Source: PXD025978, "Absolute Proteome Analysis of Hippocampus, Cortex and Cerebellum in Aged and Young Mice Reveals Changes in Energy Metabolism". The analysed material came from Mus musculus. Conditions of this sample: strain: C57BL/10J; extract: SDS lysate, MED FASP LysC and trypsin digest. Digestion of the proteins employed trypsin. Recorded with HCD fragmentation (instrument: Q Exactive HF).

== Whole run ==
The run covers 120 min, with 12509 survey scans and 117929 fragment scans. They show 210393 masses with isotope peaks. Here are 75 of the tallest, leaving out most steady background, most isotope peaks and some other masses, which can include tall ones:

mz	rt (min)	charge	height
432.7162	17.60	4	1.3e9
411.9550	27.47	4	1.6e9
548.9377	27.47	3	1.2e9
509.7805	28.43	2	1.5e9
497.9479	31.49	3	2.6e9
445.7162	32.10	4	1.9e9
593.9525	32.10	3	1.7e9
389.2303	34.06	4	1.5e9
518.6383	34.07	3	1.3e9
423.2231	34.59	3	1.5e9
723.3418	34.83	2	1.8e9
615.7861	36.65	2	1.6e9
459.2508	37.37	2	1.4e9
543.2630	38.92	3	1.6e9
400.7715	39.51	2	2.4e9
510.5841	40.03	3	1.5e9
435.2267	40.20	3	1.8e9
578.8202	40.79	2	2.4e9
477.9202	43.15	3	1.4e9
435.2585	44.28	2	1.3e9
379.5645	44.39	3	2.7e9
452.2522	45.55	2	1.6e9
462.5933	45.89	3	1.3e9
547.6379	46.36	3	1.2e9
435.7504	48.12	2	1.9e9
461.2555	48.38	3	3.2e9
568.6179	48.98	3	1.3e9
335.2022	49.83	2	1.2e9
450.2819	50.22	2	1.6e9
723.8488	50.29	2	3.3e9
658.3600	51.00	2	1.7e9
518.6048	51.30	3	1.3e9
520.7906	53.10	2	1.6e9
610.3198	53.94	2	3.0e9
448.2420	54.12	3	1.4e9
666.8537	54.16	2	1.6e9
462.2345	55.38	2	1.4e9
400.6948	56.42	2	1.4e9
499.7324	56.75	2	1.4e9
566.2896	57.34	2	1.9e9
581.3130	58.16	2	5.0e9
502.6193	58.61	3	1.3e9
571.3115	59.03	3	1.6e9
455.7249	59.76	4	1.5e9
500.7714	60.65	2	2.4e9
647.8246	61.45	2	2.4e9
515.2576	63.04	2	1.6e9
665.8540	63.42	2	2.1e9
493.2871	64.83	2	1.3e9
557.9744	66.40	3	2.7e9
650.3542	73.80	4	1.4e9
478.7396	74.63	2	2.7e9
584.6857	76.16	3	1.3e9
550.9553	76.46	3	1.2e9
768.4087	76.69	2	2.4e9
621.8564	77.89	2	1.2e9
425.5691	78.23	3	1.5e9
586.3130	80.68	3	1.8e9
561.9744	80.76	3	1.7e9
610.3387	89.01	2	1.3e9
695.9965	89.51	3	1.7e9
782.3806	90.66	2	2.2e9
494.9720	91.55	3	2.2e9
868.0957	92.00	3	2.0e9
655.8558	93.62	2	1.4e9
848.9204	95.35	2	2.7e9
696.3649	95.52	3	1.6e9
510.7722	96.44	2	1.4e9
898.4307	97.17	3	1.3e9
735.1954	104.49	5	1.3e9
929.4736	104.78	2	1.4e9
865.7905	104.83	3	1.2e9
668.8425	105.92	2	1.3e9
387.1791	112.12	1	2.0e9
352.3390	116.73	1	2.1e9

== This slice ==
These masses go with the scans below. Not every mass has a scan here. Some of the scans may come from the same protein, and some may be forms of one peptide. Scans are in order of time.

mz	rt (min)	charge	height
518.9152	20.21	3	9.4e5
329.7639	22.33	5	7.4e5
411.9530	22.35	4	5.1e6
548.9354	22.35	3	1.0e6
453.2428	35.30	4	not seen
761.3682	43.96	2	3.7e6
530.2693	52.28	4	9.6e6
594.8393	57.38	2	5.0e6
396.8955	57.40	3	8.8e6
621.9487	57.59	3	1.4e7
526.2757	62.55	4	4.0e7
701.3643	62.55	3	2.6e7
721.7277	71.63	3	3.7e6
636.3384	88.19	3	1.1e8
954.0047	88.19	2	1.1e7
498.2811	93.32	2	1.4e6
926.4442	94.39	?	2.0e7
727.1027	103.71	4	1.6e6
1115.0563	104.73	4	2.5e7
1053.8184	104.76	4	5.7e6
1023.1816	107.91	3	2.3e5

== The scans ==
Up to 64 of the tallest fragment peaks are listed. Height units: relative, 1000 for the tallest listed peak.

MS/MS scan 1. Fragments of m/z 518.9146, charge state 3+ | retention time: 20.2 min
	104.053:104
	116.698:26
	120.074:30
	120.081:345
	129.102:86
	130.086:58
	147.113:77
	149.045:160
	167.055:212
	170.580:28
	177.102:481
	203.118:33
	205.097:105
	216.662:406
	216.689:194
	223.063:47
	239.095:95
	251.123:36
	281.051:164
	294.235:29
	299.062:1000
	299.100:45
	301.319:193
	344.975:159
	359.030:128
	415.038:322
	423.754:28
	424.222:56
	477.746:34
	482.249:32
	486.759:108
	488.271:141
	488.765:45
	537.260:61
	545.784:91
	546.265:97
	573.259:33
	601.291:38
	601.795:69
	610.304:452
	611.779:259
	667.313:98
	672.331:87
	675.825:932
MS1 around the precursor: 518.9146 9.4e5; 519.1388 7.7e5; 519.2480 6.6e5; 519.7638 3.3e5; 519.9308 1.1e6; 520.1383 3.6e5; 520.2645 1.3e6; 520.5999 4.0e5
Peak identities:
imm(M): 104.053
imm(F): 120.081
y1-H2O: 129.102
y1-NH3: 130.086
y1: 147.113
a2: 177.102
b2: 205.097
y8²⁺: 488.271
y9²⁺: 545.784
y10-NH3²⁺: 601.795
y10²⁺: 610.304
y11-NH3²⁺: 667.313
y11²⁺: 675.825
Peptide call: GFMEDEGRQRTTK
Confidence in the match: near certain
Source protein: General transcription factor 3C polypeptide 1 (Gtf3c1, Q8K284)

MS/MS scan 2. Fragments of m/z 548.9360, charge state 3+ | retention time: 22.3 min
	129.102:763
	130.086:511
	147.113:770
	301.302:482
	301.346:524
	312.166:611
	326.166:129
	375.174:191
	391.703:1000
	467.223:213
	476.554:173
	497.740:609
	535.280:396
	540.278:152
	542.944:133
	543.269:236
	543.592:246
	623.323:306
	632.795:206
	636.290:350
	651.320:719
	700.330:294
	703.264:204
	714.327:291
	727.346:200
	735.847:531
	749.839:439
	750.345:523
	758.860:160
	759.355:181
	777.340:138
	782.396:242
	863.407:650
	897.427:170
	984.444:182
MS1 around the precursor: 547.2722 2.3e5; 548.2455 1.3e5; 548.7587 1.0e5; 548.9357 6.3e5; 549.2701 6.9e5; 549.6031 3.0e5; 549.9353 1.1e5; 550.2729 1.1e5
Peak identities:
y1-H2O: 129.102
y1-NH3: 130.086
y1: 147.113
b5²⁺: 326.166
y6²⁺: 391.703
y8²⁺: 497.740
p-NH3³⁺: 543.269
a5: 623.323
b10²⁺: 632.795
b5: 651.320
y11-NH3²⁺: 700.330
b11²⁺: 714.327
b12²⁺: 749.839
b12²⁺ M+1: 750.345
y6: 782.396
b7: 863.407
y7: 897.427
Peptide call: IDREHPDMRNYAK
Confidence in the match: near certain
Source protein: Secernin-3 (Scrn3, Q3TMH2)

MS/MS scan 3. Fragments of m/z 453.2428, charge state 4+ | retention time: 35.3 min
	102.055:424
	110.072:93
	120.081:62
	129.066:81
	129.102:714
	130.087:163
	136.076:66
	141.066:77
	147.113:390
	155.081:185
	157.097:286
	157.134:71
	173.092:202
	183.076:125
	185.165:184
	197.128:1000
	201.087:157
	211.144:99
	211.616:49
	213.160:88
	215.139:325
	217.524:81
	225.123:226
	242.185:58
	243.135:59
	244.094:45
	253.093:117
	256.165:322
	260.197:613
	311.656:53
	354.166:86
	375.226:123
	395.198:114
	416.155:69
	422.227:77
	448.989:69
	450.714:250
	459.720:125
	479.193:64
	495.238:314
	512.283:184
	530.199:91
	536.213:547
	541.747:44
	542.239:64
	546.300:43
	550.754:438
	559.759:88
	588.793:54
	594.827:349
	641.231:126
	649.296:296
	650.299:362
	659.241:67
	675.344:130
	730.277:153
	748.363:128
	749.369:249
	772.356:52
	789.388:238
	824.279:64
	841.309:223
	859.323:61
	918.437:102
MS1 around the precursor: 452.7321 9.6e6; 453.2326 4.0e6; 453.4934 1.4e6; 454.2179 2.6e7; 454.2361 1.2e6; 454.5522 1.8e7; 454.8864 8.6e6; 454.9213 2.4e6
Peak identities:
imm(E): 102.055
imm(H): 110.072
imm(F): 120.081
b3²⁺: 211.616
b5²⁺: 311.656
b3: 422.227
p-NH3⁴⁺: 448.989
y9²⁺: 546.300
y10²⁺: 594.827
y5-NH3: 675.344
Peptide call: QRHAEPSRVGELFQR
Confidence in the match: toss-up
Source protein: Alpha-internexin (Ina, P46660), if the peptide is right
Likely interfering peptide: GVVLGGCGDK (2+), giving y1 147.113, b2 157.097, b3 256.165, y5 479.193, y6 536.213, y7 649.296, y8 748.363

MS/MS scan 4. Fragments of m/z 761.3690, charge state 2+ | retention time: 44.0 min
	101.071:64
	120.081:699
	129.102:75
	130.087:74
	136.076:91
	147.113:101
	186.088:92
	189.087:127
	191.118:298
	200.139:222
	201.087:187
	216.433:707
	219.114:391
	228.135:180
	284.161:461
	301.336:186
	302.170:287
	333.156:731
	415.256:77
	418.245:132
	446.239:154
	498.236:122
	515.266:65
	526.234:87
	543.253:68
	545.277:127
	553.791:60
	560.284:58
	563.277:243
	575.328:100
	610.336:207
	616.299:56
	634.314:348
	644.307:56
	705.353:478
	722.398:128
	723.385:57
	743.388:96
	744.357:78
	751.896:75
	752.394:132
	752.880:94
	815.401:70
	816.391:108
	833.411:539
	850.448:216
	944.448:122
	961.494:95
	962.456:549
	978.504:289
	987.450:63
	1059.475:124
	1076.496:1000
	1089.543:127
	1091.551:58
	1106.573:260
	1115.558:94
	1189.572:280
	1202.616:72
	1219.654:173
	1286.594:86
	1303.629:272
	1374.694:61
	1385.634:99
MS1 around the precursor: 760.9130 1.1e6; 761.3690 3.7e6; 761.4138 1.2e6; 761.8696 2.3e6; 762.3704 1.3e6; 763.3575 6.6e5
Peak identities:
imm(Q): 101.071
imm(F): 120.081
int AN: 186.088
int ST: 189.087
a2: 191.118
int NL-CO: 200.139
y2-H2O: 201.087
b2: 219.114
int NL: 228.135
b3: 333.156
a4: 418.245
b4: 446.239
b5-NH3: 543.253
b5: 560.284
y5: 563.277
y6-H2O: 616.299
y6: 634.314
y7: 705.353
y8-H2O: 815.401
y8-NH3: 816.391
y8: 833.411
y9-H2O: 944.448
y9: 962.456
y10-NH3: 1059.475
y10: 1076.496
b10: 1115.558
y11: 1189.572
b12: 1303.629
Peptide call: FANLNEQAARSTEA
Confidence in the match: near certain
Source protein: Alpha-internexin (Ina, P46660)

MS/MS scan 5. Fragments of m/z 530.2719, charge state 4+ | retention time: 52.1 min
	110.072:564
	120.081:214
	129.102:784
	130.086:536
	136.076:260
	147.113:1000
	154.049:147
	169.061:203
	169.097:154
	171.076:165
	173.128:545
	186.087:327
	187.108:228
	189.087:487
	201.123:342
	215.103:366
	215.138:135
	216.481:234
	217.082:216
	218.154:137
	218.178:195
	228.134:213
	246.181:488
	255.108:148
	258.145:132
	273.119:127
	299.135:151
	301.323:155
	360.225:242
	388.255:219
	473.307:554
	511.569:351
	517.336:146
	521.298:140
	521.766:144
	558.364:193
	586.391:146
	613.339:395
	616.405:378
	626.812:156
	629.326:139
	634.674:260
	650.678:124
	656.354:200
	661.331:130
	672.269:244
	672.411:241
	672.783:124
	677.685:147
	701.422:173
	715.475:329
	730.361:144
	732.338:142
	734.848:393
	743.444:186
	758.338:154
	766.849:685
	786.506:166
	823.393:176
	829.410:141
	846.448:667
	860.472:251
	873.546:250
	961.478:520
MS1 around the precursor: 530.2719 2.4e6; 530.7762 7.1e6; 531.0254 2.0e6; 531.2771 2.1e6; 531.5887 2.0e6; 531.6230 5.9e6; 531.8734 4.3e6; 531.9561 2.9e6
Peak identities:
imm(H): 110.072
y1-H2O: 129.102
y1-NH3: 130.086
imm(Y): 136.076
y1: 147.113
a2: 189.087
b2: 217.082
y2: 246.181
y3: 360.225
y4: 473.307
b12³⁺: 511.569
y5: 586.391
y15³⁺: 634.674
y16³⁺: 677.685
y6: 701.422
b12-NH3²⁺: 758.338
b12²⁺: 766.849
b13²⁺: 823.393
Peptide call: SEM[+15.9949]ARHLREYQDLLNVK
Confidence in the match: near certain
Source protein: Alpha-internexin (Ina, P46660)
Likely interfering peptide: VDCANGIGALK (2+), giving b2 215.103, y4 388.255, y6 558.364, y8 743.444, y9 846.448, y10 961.478

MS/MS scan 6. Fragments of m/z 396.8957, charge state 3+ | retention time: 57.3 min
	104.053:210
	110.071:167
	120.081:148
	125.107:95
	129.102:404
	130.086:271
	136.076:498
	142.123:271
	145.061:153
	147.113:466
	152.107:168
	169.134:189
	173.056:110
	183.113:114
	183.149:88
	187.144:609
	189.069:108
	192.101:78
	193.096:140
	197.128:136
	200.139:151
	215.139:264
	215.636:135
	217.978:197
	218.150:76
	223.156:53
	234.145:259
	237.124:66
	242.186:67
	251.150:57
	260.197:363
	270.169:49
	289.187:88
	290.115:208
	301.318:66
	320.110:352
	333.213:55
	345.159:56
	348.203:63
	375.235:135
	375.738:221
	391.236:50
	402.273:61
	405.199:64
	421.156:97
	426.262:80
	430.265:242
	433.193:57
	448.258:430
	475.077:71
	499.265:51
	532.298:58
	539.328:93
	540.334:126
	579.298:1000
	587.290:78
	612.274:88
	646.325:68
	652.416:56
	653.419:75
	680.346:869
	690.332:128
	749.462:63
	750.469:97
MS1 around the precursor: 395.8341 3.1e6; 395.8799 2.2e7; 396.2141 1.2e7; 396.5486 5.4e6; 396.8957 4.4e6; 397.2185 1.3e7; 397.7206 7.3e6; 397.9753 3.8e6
Peak identities:
imm(F): 120.081
y1-H2O: 129.102
y1-NH3: 130.086
y1: 147.113
a2: 200.139
y4²⁺: 215.636
y2: 234.145
y3: 333.213
y4: 430.265
b4: 499.265
b5: 646.325
Peptide call: NIDRFIPVSK
Confidence in the match: near certain
Source protein: Protein YIF1B (Yif1b, Q9CX30)

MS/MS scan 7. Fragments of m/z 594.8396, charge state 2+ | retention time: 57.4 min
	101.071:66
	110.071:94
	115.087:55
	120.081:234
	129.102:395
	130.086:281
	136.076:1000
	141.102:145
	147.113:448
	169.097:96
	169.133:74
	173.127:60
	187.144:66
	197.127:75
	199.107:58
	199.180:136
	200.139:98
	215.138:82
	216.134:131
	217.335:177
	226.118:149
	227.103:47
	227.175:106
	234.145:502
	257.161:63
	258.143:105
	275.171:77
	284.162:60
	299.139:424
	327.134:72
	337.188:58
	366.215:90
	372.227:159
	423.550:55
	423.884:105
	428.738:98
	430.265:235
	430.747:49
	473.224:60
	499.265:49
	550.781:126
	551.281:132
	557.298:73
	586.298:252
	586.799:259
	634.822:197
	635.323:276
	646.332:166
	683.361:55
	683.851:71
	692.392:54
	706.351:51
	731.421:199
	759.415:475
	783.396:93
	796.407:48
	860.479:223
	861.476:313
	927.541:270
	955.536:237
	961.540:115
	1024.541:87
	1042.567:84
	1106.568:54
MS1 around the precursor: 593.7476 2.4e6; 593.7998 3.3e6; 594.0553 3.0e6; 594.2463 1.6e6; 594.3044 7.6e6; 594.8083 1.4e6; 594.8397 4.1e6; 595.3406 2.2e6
Same neutral mass as scan 6, at another charge and at about the same time. Recurring here: that scan's b4, b5, y1, y2 and y4.
Peak identities:
imm(F): 120.081
y1-H2O: 129.102
y1-NH3: 130.086
y1: 147.113
a2: 200.139
y2-H2O: 216.134
y2: 234.145
int PVS: 284.162
b7²⁺: 428.738
y4: 430.265
b4: 499.265
b5: 646.332
a6: 731.421
b6: 759.415
a8: 927.541
b8: 955.536
y8: 961.540
b9: 1042.567
Peptide call: NIDRFIPVSK
Confidence in the match: near certain
Source protein: Protein YIF1B (Yif1b, Q9CX30)

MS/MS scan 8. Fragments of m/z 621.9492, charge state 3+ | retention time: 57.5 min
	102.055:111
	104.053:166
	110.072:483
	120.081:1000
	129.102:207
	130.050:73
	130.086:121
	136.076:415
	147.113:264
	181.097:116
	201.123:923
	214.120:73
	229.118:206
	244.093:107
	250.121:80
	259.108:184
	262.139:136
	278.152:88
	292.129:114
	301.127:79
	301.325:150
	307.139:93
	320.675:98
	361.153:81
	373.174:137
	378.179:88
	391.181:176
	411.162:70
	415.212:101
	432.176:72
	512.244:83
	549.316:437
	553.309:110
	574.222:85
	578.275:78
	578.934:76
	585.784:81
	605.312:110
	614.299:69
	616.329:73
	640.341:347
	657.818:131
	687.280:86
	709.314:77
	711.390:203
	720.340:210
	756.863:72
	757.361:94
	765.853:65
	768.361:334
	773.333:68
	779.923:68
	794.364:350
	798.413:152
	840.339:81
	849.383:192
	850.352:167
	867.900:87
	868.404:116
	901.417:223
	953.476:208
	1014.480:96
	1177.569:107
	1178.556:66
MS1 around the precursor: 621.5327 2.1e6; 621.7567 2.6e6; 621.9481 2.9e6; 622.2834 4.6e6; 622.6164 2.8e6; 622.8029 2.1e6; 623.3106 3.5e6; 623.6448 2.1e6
Peak identities:
a1: 102.055
imm(H): 110.072
imm(F): 120.081
y1-H2O: 129.102
b1: 130.050
y1-NH3: 130.086
imm(Y): 136.076
y1: 147.113
b2-H2O: 259.108
int FGS: 292.129
int HY: 301.127
y5²⁺: 320.675
int GSEH: 411.162
y4: 553.309
y15³⁺: 578.934
y5: 640.341
y11²⁺: 657.818
b6: 687.280
y13²⁺: 765.853
y14²⁺: 794.364
y7: 798.413
y15²⁺: 867.900
y15²⁺ M+1: 868.404
y8: 901.417
y10: 1177.569
Peptide call: [+42.0106]-SFGSEHYLCSASSYRK
Confidence in the match: near certain
Source protein: Alpha-internexin (Ina, P46660)

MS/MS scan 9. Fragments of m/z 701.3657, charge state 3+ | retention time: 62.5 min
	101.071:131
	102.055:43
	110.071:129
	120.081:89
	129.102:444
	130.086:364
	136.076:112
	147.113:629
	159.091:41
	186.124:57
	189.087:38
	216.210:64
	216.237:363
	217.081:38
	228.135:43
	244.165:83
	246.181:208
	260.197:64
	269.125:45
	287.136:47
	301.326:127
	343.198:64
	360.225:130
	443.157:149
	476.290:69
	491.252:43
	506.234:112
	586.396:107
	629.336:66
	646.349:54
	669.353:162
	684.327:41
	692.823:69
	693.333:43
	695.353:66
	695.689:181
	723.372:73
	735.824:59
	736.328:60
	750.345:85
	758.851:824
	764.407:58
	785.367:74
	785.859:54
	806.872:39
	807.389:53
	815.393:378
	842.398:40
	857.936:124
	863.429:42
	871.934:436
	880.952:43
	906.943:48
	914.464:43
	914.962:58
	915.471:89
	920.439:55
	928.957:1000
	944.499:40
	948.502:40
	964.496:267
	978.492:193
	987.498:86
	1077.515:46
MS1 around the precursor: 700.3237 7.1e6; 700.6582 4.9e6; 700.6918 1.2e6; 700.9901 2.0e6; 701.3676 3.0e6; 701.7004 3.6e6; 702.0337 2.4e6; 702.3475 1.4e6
Relative to scan 5, this peptide measures about 15.98 Da lighter. The peaks in common include that scan's b2, y1, y2, y3 and y5. Moved by the same mass, divided by the ion's charge: scan 5's b12²⁺ to 758.851, b13²⁺ to 815.393, y15³⁺ to 629.336.
Peak identities:
imm(Q): 101.071
imm(E): 102.055
imm(H): 110.071
y1-H2O: 129.102
y1-NH3: 130.086
imm(Y): 136.076
y1: 147.113
a2: 189.087
b2: 217.081
int LN: 228.135
y2: 246.181
y3-NH3: 343.198
y3: 360.225
b8²⁺: 491.252
y5: 586.396
y15³⁺: 629.336
b11-NH3²⁺: 692.823
p-NH3³⁺: 695.689
b12-NH3²⁺: 750.345
b12²⁺: 758.851
b13-NH3²⁺: 806.872
b7-H2O: 807.389
b13²⁺: 815.393
b14-NH3²⁺: 863.429
b14²⁺: 871.934
b15-NH3²⁺: 920.439
b15²⁺: 928.957
b16²⁺: 978.492
Peptide call: SEMARHLREYQDLLNVK
Confidence in the match: near certain
Source protein: Alpha-internexin (Ina, P46660)

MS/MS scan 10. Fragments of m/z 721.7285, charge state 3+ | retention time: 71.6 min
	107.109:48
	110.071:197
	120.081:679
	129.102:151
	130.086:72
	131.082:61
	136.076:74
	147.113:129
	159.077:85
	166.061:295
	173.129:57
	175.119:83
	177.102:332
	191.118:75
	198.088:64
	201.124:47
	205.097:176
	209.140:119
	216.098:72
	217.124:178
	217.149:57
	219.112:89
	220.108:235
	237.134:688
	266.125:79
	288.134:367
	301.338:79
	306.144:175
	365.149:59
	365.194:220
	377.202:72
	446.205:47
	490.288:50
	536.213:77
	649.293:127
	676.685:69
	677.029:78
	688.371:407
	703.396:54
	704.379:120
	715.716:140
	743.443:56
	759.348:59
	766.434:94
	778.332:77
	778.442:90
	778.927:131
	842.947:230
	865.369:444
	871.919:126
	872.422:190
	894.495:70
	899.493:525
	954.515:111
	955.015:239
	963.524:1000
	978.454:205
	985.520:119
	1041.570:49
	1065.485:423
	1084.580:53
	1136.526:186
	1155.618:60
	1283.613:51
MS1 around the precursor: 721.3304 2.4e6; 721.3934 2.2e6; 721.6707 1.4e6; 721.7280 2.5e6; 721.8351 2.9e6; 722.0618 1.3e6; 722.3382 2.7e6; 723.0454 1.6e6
Peak identities:
imm(H): 110.071
y1: 175.119
a2: 209.140
b2: 237.134
b3: 365.194
y18³⁺: 688.371
p-NH3³⁺: 715.716
y7: 743.443
y14²⁺: 778.442
y15²⁺: 842.947
y16²⁺: 899.493
y17-H2O²⁺: 954.515
y17-NH3²⁺: 955.015
y17²⁺: 963.524
b18-H2O²⁺: 985.520
Peptide call: VHQLETQNRALEAELAALR at M+1
Confidence in the match: very likely
Source protein: Alpha-internexin (Ina, P46660)

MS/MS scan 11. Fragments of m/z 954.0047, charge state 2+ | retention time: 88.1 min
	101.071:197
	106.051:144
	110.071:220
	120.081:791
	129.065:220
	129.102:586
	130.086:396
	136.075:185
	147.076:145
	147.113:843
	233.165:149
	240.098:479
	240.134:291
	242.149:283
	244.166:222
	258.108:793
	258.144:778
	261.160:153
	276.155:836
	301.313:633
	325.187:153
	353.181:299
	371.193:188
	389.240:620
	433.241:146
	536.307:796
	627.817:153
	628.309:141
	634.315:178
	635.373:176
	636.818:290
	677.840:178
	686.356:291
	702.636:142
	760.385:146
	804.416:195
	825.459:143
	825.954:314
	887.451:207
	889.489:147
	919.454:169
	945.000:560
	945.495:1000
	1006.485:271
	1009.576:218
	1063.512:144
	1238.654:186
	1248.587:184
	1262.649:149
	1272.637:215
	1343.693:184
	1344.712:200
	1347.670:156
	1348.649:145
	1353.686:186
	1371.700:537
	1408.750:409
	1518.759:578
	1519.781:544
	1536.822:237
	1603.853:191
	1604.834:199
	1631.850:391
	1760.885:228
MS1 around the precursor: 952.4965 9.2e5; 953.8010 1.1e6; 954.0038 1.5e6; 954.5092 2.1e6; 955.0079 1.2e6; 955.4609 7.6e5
Peak identities:
imm(Q): 101.071
imm(F): 120.081
y1-H2O: 129.102
y1-NH3: 130.086
y1: 147.113
int FI-CO: 233.165
b2-H2O: 240.098
int QL: 242.149
b2: 258.108
y2-H2O: 258.144
int FI: 261.160
y2: 276.155
b3-H2O: 353.181
b3: 371.193
y3: 389.240
y4: 536.307
b11-H2O²⁺: 627.817
b11-NH3²⁺: 628.309
y5: 635.373
b11²⁺: 636.818
b12-NH3²⁺: 677.840
b12²⁺: 686.356
y13-NH3²⁺: 760.385
y14²⁺: 825.459
y15²⁺: 889.489
p-H2O²⁺: 945.000
p-NH3²⁺: 945.495
y8: 1009.576
y10: 1238.654
b11: 1272.637
b12-H2O: 1353.686
b12: 1371.700
y12: 1408.750
b13: 1518.759
y13-NH3: 1519.781
y13: 1536.822
a14: 1603.853
b14: 1631.850
b15: 1760.885
Peptide call: EQLQGLNDRFAVFIEK
Confidence in the match: near certain
Source protein: Alpha-internexin (Ina, P46660)

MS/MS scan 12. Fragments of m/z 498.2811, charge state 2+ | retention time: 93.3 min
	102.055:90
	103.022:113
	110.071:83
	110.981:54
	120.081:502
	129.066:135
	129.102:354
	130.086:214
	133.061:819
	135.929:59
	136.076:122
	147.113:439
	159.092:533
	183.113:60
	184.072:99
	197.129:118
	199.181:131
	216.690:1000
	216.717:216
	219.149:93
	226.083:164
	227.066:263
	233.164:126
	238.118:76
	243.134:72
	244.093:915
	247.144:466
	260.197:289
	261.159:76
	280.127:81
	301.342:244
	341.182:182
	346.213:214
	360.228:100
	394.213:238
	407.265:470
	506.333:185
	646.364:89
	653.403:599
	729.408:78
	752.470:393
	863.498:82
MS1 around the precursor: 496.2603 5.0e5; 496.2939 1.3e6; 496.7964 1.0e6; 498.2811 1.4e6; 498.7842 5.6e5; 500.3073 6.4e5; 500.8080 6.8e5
Peak identities:
imm(F): 120.081
y1-H2O: 129.102
y1-NH3: 130.086
y1: 147.113
int VF-CO: 219.149
b2-H2O: 226.083
b2-NH3: 227.066
int FL-CO: 233.164
b2: 244.093
int VF: 247.144
y2: 260.197
int FL: 261.159
int VFV: 346.213
int VFL: 360.228
int FVF: 394.213
y3: 407.265
y4: 506.333
y5: 653.403
y6: 752.470
y7-NH3: 863.498
Peptide call: DQVFVFLK
Confidence in the match: near certain
Source protein: General transcription factor 3C polypeptide 1 (Gtf3c1, Q8K284)

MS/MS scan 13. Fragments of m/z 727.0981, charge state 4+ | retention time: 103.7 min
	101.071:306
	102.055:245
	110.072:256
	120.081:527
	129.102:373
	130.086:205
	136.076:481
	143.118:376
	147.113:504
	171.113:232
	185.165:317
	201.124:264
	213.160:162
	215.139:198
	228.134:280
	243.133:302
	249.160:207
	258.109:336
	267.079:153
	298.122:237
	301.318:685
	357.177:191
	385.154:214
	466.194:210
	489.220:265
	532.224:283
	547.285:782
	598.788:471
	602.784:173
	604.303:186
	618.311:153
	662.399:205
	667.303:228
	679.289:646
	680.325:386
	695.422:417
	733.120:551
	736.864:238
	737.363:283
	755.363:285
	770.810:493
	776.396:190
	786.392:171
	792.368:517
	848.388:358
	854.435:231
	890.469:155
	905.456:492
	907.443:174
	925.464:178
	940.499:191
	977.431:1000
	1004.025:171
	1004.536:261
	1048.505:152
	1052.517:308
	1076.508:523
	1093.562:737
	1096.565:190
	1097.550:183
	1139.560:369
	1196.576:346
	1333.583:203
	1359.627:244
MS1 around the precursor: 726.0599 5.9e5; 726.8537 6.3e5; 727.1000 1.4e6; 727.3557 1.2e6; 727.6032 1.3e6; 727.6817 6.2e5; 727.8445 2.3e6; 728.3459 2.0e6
Peak identities:
imm(Q): 101.071
imm(E): 102.055
imm(H): 110.072
imm(F): 120.081
y1-H2O: 129.102
y1-NH3: 130.086
imm(Y): 136.076
int AV-CO: 143.118
y1: 147.113
int AV: 171.113
int VI-CO: 185.165
int VI: 213.160
int LE-CO: 215.139
int VQ: 228.134
int LE: 243.133
int QE: 258.109
int YC: 267.079
int EVQ: 357.177
b8²⁺: 489.220
y10²⁺: 547.285
y11²⁺: 598.788
b10²⁺: 602.784
y5: 618.311
b11²⁺: 667.303
y12²⁺: 680.325
y13²⁺: 736.864
y6-H2O: 737.363
y6: 755.363
y14²⁺: 786.392
b7: 848.388
y7: 854.435
y8: 925.464
b8: 977.431
a9: 1048.505
b9: 1076.508
y10: 1093.562
y11: 1196.576
b11: 1333.583
y12: 1359.627
Peptide call: NSDRLFDEVQEVIYCPAAVHNDLEK at M+1
Confidence in the match: very likely
Source protein: Secernin-3 (Scrn3, Q3TMH2)

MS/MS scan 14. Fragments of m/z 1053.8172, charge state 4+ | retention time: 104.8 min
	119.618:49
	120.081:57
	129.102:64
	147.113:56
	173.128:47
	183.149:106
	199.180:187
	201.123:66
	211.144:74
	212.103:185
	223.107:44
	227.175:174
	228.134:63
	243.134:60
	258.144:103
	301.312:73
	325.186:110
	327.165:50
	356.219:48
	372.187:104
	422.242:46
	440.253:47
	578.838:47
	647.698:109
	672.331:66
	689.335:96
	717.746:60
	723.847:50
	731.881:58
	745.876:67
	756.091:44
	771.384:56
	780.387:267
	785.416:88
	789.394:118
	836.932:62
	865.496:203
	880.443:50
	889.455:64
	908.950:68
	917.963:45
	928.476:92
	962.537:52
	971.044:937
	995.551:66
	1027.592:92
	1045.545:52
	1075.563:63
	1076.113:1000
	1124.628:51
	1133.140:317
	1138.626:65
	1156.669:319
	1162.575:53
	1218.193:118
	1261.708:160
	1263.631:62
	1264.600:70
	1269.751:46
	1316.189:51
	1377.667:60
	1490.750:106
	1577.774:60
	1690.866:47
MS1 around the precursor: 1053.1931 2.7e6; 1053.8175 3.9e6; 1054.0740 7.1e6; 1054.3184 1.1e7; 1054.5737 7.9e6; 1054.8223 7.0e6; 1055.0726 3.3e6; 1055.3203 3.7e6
Peak identities:
imm(F): 120.081
y1-H2O: 129.102
y1: 147.113
int LS-CO: 173.128
int PL-CO: 183.149
a2: 199.180
int LS: 201.123
int PL: 211.144
int NP: 212.103
b2: 227.175
int LN: 228.134
int LE: 243.134
int GLS: 258.144
int LNP: 325.186
b3: 356.219
int SGLN: 372.187
int NPLP: 422.242
y11²⁺: 578.838
y18³⁺: 647.698
int PNPSYL: 672.331
b13²⁺: 689.335
y20³⁺: 717.746
b14²⁺: 745.876
b15-H2O²⁺: 780.387
b15²⁺: 789.394
b16-H2O²⁺: 836.932
y16²⁺: 865.496
b17-H2O²⁺: 880.443
b17²⁺: 889.455
b18-H2O²⁺: 908.950
b18²⁺: 917.963
b8: 928.476
y18-NH3²⁺: 962.537
y18²⁺: 971.044
y19²⁺: 1027.592
y20²⁺: 1076.113
y21-NH3²⁺: 1124.628
y21²⁺: 1133.140
y11: 1156.669
b10: 1162.575
y23²⁺: 1218.193
y24²⁺: 1261.708
b11: 1263.631
y12: 1269.751
b13: 1377.667
b14: 1490.750
b15: 1577.774
b16: 1690.866
Peptide call: LLEGEETRFSTGGLSISGLNPLPNPSYLLPPRILSSTASK
Confidence in the match: near certain
Source protein: Alpha-internexin (Ina, P46660)

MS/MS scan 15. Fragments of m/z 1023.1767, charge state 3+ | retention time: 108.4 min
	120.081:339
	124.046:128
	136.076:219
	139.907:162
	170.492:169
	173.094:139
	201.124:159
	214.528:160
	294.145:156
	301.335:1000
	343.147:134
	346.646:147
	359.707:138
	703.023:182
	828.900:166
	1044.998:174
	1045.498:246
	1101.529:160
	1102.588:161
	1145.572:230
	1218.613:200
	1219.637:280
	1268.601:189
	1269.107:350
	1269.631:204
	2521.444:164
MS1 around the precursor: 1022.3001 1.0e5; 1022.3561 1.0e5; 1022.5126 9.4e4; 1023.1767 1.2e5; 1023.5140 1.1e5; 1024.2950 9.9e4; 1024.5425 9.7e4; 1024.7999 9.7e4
Peak identities: nothing assigned
Peptide call: none found

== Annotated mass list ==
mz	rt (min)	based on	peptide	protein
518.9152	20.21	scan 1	GFMEDEGRQRTTK	Gtf3c1
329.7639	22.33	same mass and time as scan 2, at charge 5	IDREHPDMRNYAK	Scrn3
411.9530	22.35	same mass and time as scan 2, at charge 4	IDREHPDMRNYAK	Scrn3
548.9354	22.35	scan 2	IDREHPDMRNYAK	Scrn3
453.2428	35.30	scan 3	QRHAEPSRVGELFQR (uncertain)	Ina, if the peptide is right
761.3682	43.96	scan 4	FANLNEQAARSTEA	Ina
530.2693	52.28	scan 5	SEM[+15.9949]ARHLREYQDLLNVK	Ina
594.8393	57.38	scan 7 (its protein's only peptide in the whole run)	NIDRFIPVSK	Yif1b (rests on one peptide)
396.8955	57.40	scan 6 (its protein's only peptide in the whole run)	NIDRFIPVSK	Yif1b (rests on one peptide)
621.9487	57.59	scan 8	[+42.0106]-SFGSEHYLCSASSYRK	Ina
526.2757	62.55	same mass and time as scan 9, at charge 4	SEMARHLREYQDLLNVK	Ina
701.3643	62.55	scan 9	SEMARHLREYQDLLNVK	Ina
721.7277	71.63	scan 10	VHQLETQNRALEAELAALR at M+1	Ina
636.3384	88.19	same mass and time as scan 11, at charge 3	EQLQGLNDRFAVFIEK	Ina
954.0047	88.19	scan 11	EQLQGLNDRFAVFIEK	Ina
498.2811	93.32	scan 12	DQVFVFLK	Gtf3c1
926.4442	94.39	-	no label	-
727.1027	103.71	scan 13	NSDRLFDEVQEVIYCPAAVHNDLEK at M+1	Scrn3
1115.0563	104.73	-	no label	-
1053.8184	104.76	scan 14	LLEGEETRFSTGGLSISGLNPLPNPSYLLPPRILSSTASK	Ina
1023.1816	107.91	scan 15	no label	-

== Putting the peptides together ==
- Scans 1 and 12: 2 peptides of General transcription factor 3C polypeptide 1 (Gtf3c1, Q8K284). These scans cover residues 418-430 and 986-993 of its 2101 residues.
- Scans 2 and 13: 2 peptides of Secernin-3 (Scrn3, Q3TMH2). These scans cover residues 26-50 and 194-206 of its 418 residues.
- Scans 4, 5, 8, 9, 10, 11 and 14: 6 peptides of Alpha-internexin (Ina, P46660). These scans cover residues 2-17, 96-130, 291-304, 370-386 and 399-438 of its 501 residues. Scan 3 may belong here too.